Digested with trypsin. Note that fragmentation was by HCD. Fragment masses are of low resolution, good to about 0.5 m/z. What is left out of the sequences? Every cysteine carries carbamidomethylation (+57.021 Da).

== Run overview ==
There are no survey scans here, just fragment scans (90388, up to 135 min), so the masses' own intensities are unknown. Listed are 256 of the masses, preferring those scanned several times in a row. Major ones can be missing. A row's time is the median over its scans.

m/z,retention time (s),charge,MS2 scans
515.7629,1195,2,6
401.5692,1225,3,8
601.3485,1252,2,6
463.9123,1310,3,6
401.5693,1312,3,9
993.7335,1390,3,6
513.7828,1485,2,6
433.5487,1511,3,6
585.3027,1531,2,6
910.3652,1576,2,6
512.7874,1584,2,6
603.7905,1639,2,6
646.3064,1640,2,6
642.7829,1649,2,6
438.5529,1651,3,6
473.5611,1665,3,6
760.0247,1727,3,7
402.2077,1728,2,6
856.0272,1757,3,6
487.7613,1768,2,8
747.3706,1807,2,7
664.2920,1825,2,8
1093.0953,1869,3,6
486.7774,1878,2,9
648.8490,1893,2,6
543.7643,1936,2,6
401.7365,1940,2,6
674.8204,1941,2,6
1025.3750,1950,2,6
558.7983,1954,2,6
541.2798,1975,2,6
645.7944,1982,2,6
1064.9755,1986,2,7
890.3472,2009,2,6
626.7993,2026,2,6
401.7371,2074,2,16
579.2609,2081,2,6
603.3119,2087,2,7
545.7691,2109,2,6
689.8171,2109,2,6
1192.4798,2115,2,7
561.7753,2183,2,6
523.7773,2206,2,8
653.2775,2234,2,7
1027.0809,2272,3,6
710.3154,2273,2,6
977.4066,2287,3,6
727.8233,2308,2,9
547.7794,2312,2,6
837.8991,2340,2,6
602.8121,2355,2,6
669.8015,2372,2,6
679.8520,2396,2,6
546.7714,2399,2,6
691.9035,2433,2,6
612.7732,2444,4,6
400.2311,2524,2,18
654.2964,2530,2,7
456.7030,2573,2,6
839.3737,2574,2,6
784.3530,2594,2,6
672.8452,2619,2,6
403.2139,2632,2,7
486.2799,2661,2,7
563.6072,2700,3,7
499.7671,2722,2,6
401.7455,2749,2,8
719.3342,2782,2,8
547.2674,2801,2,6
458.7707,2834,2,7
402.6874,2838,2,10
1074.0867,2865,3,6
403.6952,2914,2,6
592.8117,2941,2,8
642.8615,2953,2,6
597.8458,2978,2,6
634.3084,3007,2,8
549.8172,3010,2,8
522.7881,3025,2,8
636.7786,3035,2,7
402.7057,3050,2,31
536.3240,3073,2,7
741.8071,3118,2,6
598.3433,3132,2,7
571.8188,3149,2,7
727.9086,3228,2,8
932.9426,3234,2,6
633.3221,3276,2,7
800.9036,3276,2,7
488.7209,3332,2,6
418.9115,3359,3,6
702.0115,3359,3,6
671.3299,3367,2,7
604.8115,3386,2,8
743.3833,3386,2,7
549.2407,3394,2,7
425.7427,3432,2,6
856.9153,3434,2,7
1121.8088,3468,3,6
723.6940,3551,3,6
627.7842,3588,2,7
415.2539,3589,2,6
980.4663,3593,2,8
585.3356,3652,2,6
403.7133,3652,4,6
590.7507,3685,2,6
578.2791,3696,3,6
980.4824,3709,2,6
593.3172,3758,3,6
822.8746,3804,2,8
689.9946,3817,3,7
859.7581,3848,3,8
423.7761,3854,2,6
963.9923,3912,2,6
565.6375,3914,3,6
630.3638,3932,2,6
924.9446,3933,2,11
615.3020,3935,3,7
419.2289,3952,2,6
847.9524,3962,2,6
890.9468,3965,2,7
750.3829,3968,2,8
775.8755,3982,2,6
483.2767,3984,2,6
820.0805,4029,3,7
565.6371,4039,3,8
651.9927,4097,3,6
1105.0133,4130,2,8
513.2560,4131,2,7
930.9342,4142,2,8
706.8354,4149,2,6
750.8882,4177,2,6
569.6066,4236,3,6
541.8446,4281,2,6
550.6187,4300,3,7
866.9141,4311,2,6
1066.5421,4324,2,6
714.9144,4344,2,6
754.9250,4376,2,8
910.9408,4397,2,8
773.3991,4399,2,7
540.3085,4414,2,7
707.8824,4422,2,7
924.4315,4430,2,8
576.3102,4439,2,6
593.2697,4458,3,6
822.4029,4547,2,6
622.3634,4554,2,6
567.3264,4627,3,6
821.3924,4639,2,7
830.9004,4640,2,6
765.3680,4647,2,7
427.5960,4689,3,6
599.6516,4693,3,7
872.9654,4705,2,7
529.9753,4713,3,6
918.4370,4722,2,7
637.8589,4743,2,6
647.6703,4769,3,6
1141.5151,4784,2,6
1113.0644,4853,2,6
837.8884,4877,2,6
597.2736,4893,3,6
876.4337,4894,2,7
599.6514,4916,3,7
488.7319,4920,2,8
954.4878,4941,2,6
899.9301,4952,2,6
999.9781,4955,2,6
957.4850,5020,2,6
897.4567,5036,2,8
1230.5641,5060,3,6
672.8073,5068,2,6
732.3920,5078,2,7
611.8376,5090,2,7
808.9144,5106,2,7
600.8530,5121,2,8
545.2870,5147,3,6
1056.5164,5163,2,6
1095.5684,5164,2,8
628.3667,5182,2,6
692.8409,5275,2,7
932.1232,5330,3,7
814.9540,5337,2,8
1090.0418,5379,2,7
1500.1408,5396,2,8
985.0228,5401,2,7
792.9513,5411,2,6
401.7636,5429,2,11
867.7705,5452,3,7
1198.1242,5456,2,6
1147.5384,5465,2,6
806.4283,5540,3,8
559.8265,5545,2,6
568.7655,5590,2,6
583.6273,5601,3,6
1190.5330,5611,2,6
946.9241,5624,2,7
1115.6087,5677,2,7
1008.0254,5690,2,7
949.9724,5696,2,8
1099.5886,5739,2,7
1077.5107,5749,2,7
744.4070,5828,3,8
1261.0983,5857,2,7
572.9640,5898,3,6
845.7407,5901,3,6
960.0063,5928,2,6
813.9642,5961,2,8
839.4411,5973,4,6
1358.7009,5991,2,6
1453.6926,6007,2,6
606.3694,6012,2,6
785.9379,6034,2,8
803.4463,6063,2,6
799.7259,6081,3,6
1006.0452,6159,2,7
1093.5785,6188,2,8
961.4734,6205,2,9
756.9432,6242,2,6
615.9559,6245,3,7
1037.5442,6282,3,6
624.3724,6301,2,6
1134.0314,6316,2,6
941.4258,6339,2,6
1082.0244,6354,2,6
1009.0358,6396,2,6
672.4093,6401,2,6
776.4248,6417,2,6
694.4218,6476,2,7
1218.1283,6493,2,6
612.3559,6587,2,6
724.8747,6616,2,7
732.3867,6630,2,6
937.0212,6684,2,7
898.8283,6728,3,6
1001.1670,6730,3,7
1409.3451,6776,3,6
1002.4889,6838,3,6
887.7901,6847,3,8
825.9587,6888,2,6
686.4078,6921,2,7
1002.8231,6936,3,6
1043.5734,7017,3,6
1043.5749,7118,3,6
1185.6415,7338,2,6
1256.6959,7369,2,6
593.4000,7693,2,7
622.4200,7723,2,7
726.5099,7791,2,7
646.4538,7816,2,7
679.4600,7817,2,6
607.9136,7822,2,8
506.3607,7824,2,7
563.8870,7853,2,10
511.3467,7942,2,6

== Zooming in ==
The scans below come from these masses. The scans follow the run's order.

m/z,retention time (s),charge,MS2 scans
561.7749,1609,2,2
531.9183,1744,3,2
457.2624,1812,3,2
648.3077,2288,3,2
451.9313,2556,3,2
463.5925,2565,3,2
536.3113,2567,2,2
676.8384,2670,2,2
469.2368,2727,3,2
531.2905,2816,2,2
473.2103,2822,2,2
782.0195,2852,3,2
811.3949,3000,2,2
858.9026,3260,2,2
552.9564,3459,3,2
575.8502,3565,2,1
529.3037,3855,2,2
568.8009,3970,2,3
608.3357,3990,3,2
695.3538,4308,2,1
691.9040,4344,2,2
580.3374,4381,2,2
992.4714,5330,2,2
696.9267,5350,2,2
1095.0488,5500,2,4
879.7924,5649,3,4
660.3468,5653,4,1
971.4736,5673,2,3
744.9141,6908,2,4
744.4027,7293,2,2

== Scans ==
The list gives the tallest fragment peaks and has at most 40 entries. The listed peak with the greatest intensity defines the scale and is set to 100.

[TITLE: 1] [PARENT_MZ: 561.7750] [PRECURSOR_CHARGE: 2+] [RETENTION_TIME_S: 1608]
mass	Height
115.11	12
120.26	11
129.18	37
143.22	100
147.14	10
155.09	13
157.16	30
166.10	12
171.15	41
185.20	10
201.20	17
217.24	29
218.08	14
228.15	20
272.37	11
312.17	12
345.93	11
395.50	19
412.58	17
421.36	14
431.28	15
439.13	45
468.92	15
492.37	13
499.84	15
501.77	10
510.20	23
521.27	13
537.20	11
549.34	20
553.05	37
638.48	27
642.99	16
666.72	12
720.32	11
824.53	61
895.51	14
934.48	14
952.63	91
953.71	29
Identified fragments: 147.14 y1, 439.13 y3, 510.20 y4, 638.48 y6, 824.53 y8, 895.51 y9, 952.63 y10, 171.15 b2, 228.15 b3, 129.18 y1-H2O, 421.36 y3-H2O, 492.37 y4-H2O, 934.48 y10-H2O, 143.22 a2, 553.05 parent-H2O^2, 953.71 y10+i
Possible sequences:
1) AVGAGEGAAEYK | very strong, 99%

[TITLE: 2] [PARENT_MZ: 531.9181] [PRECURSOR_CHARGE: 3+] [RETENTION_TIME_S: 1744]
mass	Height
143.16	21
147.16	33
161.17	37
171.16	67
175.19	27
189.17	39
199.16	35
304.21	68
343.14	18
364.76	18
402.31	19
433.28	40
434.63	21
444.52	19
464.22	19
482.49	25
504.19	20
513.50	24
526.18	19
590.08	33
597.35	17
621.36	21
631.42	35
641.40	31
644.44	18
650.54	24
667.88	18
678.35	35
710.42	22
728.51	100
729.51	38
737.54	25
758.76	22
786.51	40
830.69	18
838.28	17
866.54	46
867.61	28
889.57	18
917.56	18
Identified fragments: 175.19 y1, 304.21 y2, 433.28 y3, 631.42 y5, 728.51 y6, 364.76 y6^2, 189.17 b2, 650.54 b6, 737.54 b7, 866.54 b8, 482.49 b9^2, 171.16 b2-H2O, 161.17 a2, 710.42 b13^2 or y6-H2O, 526.18 parent-H2O^3, 729.51 y6+i, 867.61 b8+i
Possible sequences:
1) TSFKGESEPTPEER | very strong, 99%

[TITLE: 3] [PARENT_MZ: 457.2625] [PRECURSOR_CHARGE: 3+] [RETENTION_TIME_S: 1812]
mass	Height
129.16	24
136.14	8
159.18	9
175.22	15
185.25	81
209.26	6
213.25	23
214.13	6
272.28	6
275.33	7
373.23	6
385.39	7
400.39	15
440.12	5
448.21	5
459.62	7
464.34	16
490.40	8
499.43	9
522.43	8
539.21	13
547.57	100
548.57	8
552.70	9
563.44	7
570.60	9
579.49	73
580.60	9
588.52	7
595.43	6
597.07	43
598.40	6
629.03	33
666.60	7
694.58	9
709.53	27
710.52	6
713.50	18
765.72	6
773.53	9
Identified fragments: 175.22 y1, 464.34 y4, 563.44 y5, 773.53 y7, 522.43 y9^2, 579.49 y10^2, 629.03 y11^2, 213.25 b2, 694.58 b6, 598.40 b11^2, 185.25 a2
Possible sequences:
1) LVNNRPIVAAM(+15.99)R | very strong, 99%

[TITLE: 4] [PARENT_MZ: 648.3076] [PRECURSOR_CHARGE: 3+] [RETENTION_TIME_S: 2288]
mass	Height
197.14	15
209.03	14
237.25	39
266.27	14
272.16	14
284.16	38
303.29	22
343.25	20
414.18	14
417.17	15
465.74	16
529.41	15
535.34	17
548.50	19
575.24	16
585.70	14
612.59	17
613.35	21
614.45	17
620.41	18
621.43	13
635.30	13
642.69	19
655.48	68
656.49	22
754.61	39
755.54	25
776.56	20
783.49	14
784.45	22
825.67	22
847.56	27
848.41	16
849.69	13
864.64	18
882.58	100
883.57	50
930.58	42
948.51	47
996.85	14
Identified fragments: 284.16 y2, 655.48 y6, 754.61 y7, 825.67 y8, 882.58 y9, 237.25 b2, 613.35 b5, 776.56 b6, 847.56 b7, 948.51 b8, 266.27 y2-H2O, 930.58 b8-H2O, 642.69 parent-H2O^3, 656.49 y6+i, 755.54 y7+i, 848.41 b7+i, 883.57 y9+i
Possible sequences:
1) VHSECYATIGAVGNAEHK | very strong, 99%

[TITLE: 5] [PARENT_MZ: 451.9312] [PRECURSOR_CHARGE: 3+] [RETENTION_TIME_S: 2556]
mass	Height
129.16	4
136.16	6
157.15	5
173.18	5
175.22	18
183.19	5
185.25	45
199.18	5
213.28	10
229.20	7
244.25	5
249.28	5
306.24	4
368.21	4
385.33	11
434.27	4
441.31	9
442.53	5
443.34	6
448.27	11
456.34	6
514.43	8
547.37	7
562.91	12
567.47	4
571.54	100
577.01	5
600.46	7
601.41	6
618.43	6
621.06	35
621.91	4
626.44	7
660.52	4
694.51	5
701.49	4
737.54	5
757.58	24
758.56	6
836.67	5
Relative to scan 3, the neutral mass is about 15.99 Da lighter. The peaks in common include that scan's b2, b6 and y1. Shifted by that mass, divided by the ion's charge: scan 3's y4 to 448.27, y5 to 547.37, y7 to 757.58, y9^2 to 514.43, y10^2 to 571.54.
Identified fragments: 175.22 y1, 306.24 y2, 448.27 y4, 547.37 y5, 660.52 y6, 757.58 y7, 514.43 y9^2, 571.54 y10^2, 621.06 y11^2, 213.28 b2, 441.31 b4, 694.51 b6, 157.15 y1-H2O, 185.25 a2, 758.56 y7+i
Possible sequences:
1) LVNNRPIVAAMR | very strong, 99%

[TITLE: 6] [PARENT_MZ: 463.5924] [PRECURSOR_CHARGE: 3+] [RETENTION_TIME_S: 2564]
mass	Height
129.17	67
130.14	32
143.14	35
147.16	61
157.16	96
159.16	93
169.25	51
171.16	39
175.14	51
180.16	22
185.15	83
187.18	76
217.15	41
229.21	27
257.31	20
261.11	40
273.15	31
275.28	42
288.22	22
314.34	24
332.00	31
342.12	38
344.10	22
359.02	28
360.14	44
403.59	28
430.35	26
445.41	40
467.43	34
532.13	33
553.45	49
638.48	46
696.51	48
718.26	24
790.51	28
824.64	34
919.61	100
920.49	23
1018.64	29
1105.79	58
Identified fragments: 147.16 y1, 275.28 y2, 790.51 y7, 919.61 y8, 1018.64 y9, 553.45 y10^2, 638.48 y12^2, 185.15 b2, 129.17 y1-H2O, 257.31 y2-H2O, 157.16 a2, 920.49 y8+i
Possible sequences:
1) LAVSVEDSEAIKK | very strong, 99%

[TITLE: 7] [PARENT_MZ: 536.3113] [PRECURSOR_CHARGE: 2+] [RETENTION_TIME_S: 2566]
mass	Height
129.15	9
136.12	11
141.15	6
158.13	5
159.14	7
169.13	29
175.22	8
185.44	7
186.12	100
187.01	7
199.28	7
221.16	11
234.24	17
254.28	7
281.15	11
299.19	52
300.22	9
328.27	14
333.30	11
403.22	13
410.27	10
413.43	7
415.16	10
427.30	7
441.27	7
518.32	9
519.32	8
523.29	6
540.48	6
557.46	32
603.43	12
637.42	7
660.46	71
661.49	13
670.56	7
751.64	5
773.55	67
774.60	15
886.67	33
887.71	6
Identified fragments: 234.24 y2, 333.30 y3, 603.43 y6, 660.46 y7, 773.55 y8, 886.67 y9, 186.12 b2, 299.19 b3, 129.15 y1-H2O, 169.13 b2-NH3, 281.15 b3-H2O, 158.13 a2, 441.27 a5, 661.49 y7+i, 774.60 y8+i, 887.71 y9+i
Possible sequences:
1) GQILGGNVVSK | very strong, 99%

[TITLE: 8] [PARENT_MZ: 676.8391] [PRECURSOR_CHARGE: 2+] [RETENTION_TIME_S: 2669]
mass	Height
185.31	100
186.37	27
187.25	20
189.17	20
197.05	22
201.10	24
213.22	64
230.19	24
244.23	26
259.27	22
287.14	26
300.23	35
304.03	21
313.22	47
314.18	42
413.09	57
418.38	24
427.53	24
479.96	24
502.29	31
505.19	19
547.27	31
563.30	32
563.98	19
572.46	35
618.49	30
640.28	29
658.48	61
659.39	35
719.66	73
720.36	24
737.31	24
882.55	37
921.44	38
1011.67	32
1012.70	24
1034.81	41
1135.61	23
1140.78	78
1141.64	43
Identified fragments: 418.38 y4, 547.27 y5, 618.49 y6, 719.66 y7, 882.55 y8, 1011.67 y9, 1140.78 y10, 213.22 b2, 313.22 y3-H2O, 185.31 a2, 1012.70 y9+i, 1141.64 y10+i
Possible sequences:
1) IVEEYTAESGVR | very strong, 99%

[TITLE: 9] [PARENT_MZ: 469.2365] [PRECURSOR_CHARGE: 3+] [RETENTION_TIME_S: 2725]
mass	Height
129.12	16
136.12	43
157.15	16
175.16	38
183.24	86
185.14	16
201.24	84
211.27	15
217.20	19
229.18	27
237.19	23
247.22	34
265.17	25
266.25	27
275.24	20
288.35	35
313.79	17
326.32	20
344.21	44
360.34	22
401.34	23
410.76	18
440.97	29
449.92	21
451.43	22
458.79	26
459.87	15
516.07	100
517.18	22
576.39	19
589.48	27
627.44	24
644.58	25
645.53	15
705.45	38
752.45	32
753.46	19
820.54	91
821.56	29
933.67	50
Identified fragments: 175.16 y1, 360.34 y3, 576.39 y5, 705.45 y6, 820.54 y7, 410.76 y7^2, 933.67 y8, 516.07 y9^2, 589.48 y10^2, 229.18 b2, 157.15 y1-H2O, 211.27 b2-H2O, 201.24 a2, 344.21 y9^3 or y6-H2O^2, 821.56 y7+i
Possible sequences:
1) EVFPIDESEKGR | very strong, 99%

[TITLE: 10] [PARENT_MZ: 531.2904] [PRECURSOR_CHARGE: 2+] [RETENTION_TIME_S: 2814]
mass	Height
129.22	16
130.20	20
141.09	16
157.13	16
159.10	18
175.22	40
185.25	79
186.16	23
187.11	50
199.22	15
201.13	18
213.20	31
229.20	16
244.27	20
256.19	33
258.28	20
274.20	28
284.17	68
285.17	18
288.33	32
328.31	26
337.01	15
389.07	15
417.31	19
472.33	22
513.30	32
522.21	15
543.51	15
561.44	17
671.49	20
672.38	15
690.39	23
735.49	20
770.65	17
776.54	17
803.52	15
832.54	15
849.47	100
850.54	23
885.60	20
Identified fragments: 175.22 y1, 274.20 y2, 735.49 y6, 849.47 y7, 213.20 b2, 157.13 y1-H2O, 256.19 y2-H2O, 185.25 a2, 522.21 parent-H2O^2, 850.54 y7+i
Possible sequences:
1) LVNGQFEVR | very strong, 99%

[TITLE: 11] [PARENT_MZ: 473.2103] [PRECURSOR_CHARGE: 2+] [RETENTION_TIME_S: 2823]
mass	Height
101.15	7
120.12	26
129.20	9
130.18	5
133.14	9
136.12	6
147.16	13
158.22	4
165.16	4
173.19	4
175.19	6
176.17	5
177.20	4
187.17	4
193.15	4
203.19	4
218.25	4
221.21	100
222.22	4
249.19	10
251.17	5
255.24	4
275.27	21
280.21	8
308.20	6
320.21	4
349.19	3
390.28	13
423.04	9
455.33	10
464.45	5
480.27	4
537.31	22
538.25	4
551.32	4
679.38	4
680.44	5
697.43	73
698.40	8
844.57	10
Identified fragments: 147.16 y1, 218.25 y2, 275.27 y3, 390.28 y4, 537.31 y5, 697.43 y6, 349.19 y6^2, 844.57 y7, 423.04 y7^2, 249.19 b2, 129.20 y1-H2O, 679.38 y6-H2O, 680.44 y6-NH3, 221.21 a2, 464.45 parent-H2O^2, 120.12 F immonium, 698.40 y6+i
Possible sequences:
1) TFCFDGAK | very strong, 99%

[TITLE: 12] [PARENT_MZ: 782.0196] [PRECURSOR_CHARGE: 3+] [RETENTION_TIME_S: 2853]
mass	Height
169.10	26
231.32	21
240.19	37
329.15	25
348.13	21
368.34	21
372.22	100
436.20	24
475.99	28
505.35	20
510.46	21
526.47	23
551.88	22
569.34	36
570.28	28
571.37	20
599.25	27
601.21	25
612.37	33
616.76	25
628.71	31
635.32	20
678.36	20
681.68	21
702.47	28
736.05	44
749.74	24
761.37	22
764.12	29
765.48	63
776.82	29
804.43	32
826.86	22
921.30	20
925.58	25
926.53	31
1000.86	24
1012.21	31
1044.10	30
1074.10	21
Identified fragments: 505.35 y5, 765.48 y7, 925.58 y8, 681.68 y12^2, 1044.10 y19^2, 240.19 b2-H2O, 329.15 b3 or y3-H2O
Possible sequences:
1) EQAEGLM(+15.99)HAAHEVCPYSAATR | strong, 90%

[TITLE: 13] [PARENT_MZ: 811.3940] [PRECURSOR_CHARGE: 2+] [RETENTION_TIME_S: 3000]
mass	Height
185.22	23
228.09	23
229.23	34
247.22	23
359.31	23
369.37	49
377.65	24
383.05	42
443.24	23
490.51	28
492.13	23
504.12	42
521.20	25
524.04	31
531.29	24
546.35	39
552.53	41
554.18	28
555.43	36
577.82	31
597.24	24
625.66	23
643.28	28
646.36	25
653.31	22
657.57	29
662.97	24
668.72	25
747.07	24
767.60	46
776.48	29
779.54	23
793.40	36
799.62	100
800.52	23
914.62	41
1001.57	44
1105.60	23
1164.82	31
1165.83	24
Identified fragments: 799.62 y7, 914.62 y8, 1001.57 y9, 1164.82 y10, 228.09 b3, 1105.60 b11, 800.52 y7+i, 1165.83 y10+i
Possible sequences:
1) LGGETYSDPQGQLTR | strong, 90%

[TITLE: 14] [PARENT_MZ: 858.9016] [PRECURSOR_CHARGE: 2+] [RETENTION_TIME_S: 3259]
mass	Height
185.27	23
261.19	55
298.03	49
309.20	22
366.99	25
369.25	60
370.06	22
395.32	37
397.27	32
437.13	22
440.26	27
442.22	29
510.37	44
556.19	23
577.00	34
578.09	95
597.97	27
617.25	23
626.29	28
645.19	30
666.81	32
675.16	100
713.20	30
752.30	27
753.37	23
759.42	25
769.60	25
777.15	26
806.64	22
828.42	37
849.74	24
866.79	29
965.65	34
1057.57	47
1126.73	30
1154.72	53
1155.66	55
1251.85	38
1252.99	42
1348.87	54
Identified fragments: 395.32 y3, 510.37 y4, 752.30 y6, 1057.57 y9, 1154.72 y10, 578.09 y10^2, 1251.85 y11, 626.29 y11^2, 1348.87 y12, 675.16 y12^2, 298.03 b3, 369.25 b4, 965.65 b10, 370.06 b4+i
Possible sequences:
1) (-17.03)-QDAAPPPPHAIEDGYR | very strong, 99%

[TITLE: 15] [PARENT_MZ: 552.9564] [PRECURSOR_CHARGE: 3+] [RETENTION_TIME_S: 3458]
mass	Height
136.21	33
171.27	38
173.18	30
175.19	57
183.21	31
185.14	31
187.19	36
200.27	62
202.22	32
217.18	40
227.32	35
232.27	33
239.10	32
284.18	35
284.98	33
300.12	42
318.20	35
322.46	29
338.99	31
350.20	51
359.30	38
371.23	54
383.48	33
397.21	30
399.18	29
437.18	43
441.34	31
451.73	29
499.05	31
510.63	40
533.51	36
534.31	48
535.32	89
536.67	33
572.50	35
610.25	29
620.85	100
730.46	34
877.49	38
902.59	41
Identified fragments: 175.19 y1, 730.46 y6, 536.67 y9^2, 572.50 y10^2, 620.85 y11^2, 217.18 b2, 318.20 b3
Possible sequences:
1) TDTVPADNIENAIKR | very strong, 99%

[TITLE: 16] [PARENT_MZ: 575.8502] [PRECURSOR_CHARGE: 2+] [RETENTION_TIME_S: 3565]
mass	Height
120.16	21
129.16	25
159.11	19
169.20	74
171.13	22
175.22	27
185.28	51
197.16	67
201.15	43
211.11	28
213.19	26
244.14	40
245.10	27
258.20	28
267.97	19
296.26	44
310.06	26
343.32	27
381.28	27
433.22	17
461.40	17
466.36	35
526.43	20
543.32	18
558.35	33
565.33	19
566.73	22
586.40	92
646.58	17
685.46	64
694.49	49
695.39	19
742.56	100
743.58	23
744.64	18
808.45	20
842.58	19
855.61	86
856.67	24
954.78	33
Identified fragments: 175.22 y1, 586.40 y5, 685.46 y6, 343.32 y6^2, 742.56 y7, 855.61 y8, 954.78 y9, 526.43 y10^2, 197.16 b2, 296.26 b3, 466.36 b5, 565.33 b6, 169.20 a2, 381.28 a4, 566.73 parent-H2O^2, 856.67 y8+i
Possible sequences:
1) VPVLGVPVQSR | very strong, 99%

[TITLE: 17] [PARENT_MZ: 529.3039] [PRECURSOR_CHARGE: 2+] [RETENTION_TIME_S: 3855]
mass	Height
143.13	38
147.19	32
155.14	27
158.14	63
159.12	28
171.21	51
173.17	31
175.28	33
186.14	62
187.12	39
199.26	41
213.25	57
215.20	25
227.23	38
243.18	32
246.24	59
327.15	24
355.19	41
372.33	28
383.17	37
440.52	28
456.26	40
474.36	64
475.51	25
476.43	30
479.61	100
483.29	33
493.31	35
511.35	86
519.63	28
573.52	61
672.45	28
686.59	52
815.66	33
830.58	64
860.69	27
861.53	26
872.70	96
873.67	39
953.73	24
Identified fragments: 175.28 y1, 474.36 y4, 573.52 y5, 686.59 y6, 815.66 y7, 872.70 y8, 186.14 b2, 243.18 b3, 372.33 b4, 158.14 a2, 215.20 a3, 475.51 y4+i, 873.67 y8+i
Possible sequences:
1) NAGELVSVLR | very strong, 99%

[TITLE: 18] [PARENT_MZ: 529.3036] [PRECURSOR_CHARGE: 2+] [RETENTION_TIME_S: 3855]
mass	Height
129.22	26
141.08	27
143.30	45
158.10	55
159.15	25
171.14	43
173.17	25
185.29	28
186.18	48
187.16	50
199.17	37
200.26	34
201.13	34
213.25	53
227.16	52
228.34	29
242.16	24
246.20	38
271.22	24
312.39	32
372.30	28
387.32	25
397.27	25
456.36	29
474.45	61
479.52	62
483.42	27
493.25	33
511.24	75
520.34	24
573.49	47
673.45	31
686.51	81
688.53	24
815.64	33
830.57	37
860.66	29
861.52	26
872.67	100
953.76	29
Same precursor as scan 17 and at about the same time. Shared peaks include scan 17's b2, b4, y4, y5, y6, y7 and y8.
Identified fragments: 387.32 y3, 474.45 y4, 573.49 y5, 686.51 y6, 815.64 y7, 872.67 y8, 186.18 b2, 372.30 b4, 271.22 y2-NH3, 456.36 y4-H2O, 158.10 a2, 520.34 parent-H2O^2
Possible sequences:
1) NAGELVSVLR | very strong, 99%

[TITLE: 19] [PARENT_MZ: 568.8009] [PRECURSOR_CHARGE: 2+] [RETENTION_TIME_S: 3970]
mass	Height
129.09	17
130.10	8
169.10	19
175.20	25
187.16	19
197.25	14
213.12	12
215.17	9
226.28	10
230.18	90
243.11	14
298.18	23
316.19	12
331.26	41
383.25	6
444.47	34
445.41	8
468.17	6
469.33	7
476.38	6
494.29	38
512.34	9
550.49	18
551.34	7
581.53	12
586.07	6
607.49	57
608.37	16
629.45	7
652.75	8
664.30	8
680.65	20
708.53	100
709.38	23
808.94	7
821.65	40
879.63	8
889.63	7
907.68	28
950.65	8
Identified fragments: 175.20 y1, 331.26 y3, 444.47 y4, 607.49 y5, 708.53 y6, 821.65 y7, 950.65 y8, 187.16 b2, 316.19 b3, 169.10 b2-H2O, 298.18 b3-H2O, 512.34 b5-H2O, 445.41 y4+i, 608.37 y5+i, 709.38 y6+i
Possible sequences:
1) EGELTYLGVR | very strong, 99%

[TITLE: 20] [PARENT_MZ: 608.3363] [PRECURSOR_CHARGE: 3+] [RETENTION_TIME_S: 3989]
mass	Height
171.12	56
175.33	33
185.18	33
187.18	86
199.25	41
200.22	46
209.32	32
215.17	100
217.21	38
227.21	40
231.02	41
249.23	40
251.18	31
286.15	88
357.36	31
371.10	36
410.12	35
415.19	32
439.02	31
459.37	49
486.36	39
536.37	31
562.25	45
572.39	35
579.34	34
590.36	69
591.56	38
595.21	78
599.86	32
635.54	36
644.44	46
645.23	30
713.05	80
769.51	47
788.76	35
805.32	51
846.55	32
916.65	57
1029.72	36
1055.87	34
Identified fragments: 175.33 y1, 595.21 y10^2, 713.05 y12^2, 769.51 y13^2, 805.32 y14^2, 215.17 b2, 286.15 b3, 187.18 a2, 536.37 y4 or b5, 644.44 y11^2 or b12^2
Possible sequences:
1) DVALHVAAERPQFLTR | very strong, 99%

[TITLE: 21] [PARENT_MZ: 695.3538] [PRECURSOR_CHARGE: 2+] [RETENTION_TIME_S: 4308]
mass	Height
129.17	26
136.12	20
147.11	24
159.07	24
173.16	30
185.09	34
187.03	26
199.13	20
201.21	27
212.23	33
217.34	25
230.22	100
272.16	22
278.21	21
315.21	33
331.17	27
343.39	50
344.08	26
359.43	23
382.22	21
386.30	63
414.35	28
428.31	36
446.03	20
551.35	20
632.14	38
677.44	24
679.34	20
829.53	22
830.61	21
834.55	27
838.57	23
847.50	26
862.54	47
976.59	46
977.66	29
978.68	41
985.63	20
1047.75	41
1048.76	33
Identified fragments: 147.11 y1, 386.30 y4, 829.53 y8, 976.59 y9, 1047.75 y10, 230.22 b2, 343.39 b3, 414.35 b4, 129.17 y1-H2O, 201.21 y2-NH3, 212.23 b2-H2O, 315.21 a3, 977.66 y9+i, 1048.76 y10+i
Possible sequences:
1) DNLAFDLNTPAAK | very strong, 99%

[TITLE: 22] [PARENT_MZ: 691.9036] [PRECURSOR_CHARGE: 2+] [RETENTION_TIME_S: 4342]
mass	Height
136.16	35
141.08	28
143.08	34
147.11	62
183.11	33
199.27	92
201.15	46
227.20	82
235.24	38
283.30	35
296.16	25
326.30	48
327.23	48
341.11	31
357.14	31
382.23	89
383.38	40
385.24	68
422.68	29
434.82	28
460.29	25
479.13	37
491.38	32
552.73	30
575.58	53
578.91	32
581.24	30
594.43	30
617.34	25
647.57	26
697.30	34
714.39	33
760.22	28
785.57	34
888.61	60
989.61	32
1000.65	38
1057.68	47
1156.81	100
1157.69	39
Identified fragments: 617.34 y5, 714.39 y6, 785.57 y7, 1000.65 y10, 1057.68 y11, 1156.81 y12, 578.91 y12^2, 227.20 b2, 326.30 b3, 199.27 a2, 1157.69 y12+i
Possible sequences:
1) LIVGGSAAPESLIR | strong, 90%

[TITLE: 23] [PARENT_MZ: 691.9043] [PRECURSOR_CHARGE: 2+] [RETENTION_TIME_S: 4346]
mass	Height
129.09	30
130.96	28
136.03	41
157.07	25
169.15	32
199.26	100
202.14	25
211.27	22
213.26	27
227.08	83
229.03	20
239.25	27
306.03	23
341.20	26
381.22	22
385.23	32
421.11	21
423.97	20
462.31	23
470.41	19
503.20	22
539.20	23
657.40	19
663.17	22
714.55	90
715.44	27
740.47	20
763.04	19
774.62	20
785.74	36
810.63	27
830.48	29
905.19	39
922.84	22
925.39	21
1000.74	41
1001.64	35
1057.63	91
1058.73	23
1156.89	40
The same precursor as scan 22 and at about the same time. The peaks in common include that scan's b2, y6, y7, y10, y11 and y12.
Identified fragments: 714.55 y6, 785.74 y7, 1000.74 y10, 1057.63 y11, 1156.89 y12, 227.08 b2, 470.41 y4-H2O, 199.26 a2, 715.44 y6+i, 1058.73 y11+i
Possible sequences:
1) LIVGGSAAPESLIR | strong, 90%

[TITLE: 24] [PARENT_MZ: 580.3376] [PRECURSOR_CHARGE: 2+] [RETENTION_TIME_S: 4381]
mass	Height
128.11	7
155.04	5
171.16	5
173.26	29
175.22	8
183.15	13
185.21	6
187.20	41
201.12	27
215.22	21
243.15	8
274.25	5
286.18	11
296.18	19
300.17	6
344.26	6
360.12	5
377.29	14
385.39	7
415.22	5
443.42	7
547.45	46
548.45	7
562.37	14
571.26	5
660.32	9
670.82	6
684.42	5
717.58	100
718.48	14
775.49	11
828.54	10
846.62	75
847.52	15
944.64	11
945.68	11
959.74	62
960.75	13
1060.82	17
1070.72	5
Identified fragments: 175.22 y1, 377.29 y3, 547.45 y5, 274.25 y5^2, 717.58 y7, 846.62 y8, 959.74 y9, 1060.82 y10, 201.12 b2, 443.42 b4, 828.54 y8-H2O, 183.15 b2-H2O, 296.18 b3-H2O, 173.26 a2, 286.18 a3, 548.45 y5+i, 718.48 y7+i, 847.52 y8+i, 960.75 y9+i
Possible sequences:
1) VTLEGLGLTTR | very strong, 99%

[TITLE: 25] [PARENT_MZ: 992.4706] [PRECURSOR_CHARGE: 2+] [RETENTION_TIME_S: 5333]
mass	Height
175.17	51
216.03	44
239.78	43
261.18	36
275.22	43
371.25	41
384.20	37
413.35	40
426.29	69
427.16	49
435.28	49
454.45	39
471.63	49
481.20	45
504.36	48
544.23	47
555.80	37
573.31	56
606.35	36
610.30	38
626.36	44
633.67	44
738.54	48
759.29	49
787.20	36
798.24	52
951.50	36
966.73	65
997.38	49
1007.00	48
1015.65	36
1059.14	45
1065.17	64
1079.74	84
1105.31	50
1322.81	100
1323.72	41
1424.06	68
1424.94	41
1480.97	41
Identified fragments: 175.17 y1, 504.36 y4, 738.54 y6, 966.73 y8, 1079.74 y9, 633.67 y11^2, 1322.81 y12, 1424.06 y13, 1480.97 b14, 1323.72 y12+i, 1424.94 y13+i
Possible sequences:
1) GM(+15.99)NELTGGELLDYATVER | strong, 90%

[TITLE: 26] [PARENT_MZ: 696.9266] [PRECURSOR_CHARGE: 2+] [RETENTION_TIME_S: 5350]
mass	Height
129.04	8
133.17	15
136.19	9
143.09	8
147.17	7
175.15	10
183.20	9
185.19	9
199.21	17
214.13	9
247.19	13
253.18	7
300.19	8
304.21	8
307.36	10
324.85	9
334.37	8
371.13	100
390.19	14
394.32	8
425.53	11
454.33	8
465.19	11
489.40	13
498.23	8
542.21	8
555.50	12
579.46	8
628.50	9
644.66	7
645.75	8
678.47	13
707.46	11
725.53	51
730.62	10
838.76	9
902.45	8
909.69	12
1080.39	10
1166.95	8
Identified fragments: 147.17 y1, 628.50 y6, 725.53 y7, 838.76 y8, 909.69 y9, 1166.95 y12, 371.13 b4, 555.50 b6, 707.46 y7-H2O, 199.21 a2
Possible sequences:
1) LLSGLALPPAAELK | very strong, 99%

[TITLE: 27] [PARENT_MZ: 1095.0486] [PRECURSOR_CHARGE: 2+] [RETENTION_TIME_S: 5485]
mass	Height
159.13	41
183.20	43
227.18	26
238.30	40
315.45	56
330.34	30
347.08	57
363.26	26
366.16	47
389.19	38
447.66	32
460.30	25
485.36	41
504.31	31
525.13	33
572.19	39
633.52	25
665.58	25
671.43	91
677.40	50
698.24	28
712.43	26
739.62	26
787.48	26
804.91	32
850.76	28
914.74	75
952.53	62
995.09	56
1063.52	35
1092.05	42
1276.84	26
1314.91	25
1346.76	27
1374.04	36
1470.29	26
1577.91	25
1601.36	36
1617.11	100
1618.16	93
Identified fragments: 389.19 y3, 504.31 y4, 914.74 y8, 1276.84 y11, 1617.11 y14, 227.18 b2, 1618.16 y14+i
Possible sequences:
1) LLAQM(+15.99)PENTFNPAELDTLR | strong, 90%

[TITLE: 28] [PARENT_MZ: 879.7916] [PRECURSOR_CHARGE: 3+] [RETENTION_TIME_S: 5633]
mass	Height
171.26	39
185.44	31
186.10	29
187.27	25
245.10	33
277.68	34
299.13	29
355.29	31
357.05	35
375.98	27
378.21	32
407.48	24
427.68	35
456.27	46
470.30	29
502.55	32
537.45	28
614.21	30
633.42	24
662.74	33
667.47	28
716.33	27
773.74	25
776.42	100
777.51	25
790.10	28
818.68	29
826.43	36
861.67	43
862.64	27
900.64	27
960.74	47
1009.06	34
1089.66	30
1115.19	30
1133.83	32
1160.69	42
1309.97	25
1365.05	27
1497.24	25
Identified fragments: 776.42 y8, 960.74 y10, 1089.66 y11, 1160.69 y12, 171.26 b2, 456.27 b5, 537.45 b6-H2O, 777.51 y8+i
Possible sequences:
1) VAVADVGTNSSHLLIAEALPGDAGGFR | strong, 90%

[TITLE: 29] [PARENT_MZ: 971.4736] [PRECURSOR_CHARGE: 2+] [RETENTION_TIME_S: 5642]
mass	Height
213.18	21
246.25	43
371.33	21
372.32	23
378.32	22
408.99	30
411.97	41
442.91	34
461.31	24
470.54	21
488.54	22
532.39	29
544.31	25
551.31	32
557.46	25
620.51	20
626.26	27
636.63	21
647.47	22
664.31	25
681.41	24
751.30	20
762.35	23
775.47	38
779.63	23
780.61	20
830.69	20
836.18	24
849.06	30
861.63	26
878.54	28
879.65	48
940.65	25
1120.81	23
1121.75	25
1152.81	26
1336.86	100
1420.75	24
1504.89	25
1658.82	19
Identified fragments: -
Possible sequences: none found

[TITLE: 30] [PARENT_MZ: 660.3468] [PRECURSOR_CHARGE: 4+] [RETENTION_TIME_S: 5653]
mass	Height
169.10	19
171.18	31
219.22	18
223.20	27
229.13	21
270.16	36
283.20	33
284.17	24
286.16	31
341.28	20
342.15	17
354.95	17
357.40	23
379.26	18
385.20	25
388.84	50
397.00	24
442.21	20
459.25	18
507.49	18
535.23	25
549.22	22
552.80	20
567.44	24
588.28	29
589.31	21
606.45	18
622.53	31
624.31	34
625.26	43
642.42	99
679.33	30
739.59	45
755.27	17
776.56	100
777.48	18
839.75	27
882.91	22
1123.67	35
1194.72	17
Identified fragments: 379.26 y3, 507.49 y5, 622.53 y6, 679.33 y7, 776.56 y8, 388.84 y8^2, 642.42 y19^3, 171.18 b2, 270.16 b3, 341.28 b4, 357.40 b8^2, 739.59 b15^2, 839.75 b17^2, 777.48 y8+i
Possible sequences:
1) VAVADVGTNSSHLLIAEALPGDAGGFR selected as M+1 | strong, 90%

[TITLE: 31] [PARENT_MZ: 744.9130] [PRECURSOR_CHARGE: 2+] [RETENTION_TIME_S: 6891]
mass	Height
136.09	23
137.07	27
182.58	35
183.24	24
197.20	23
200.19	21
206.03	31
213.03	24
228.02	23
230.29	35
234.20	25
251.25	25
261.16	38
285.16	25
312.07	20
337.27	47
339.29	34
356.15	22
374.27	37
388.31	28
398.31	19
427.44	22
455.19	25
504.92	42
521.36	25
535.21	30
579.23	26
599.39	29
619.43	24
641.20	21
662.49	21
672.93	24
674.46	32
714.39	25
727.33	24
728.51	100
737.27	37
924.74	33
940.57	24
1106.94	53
Identified fragments: -
Possible sequences: no reliable match

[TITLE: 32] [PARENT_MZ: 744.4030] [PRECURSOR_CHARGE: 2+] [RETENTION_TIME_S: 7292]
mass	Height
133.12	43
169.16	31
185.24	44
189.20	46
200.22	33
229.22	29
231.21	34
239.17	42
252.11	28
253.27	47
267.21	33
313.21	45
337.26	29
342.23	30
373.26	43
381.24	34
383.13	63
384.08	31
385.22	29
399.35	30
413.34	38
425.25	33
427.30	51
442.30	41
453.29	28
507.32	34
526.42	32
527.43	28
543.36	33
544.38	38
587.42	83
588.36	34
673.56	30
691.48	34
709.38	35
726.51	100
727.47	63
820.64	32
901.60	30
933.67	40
Identified fragments: 189.20 y2, 587.42 y6, 185.24 b2, 427.30 b4, 526.42 b5, 673.56 b6, 901.60 b8, 399.35 a4, 588.36 y6+i
Possible sequences:
1) LALEVFDLPATEGL | strong, 90%

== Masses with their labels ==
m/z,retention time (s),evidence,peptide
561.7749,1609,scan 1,AVGAGEGAAEYK
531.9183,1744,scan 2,TSFKGESEPTPEER
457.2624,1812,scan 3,LVNNRPIVAAM(+15.99)R
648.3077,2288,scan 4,VHSECYATIGAVGNAEHK
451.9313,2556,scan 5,LVNNRPIVAAMR
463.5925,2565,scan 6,LAVSVEDSEAIKK
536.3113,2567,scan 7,GQILGGNVVSK
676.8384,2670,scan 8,IVEEYTAESGVR
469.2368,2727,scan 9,EVFPIDESEKGR
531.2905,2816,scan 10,LVNGQFEVR
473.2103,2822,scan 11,TFCFDGAK
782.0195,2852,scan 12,EQAEGLM(+15.99)HAAHEVCPYSAATR
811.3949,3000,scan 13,LGGETYSDPQGQLTR
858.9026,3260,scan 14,(-17.03)-QDAAPPPPHAIEDGYR
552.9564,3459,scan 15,TDTVPADNIENAIKR
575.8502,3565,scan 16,VPVLGVPVQSR
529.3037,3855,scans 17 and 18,NAGELVSVLR
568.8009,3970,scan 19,EGELTYLGVR
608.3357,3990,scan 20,DVALHVAAERPQFLTR
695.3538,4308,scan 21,DNLAFDLNTPAAK
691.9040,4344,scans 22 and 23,LIVGGSAAPESLIR
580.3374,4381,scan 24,VTLEGLGLTTR
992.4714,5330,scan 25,GM(+15.99)NELTGGELLDYATVER
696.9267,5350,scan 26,LLSGLALPPAAELK
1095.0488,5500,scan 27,LLAQM(+15.99)PENTFNPAELDTLR
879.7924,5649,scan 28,VAVADVGTNSSHLLIAEALPGDAGGFR
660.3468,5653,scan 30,VAVADVGTNSSHLLIAEALPGDAGGFR selected as M+1
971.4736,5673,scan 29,unassigned
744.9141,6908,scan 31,unassigned
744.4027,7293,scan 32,LALEVFDLPATEGL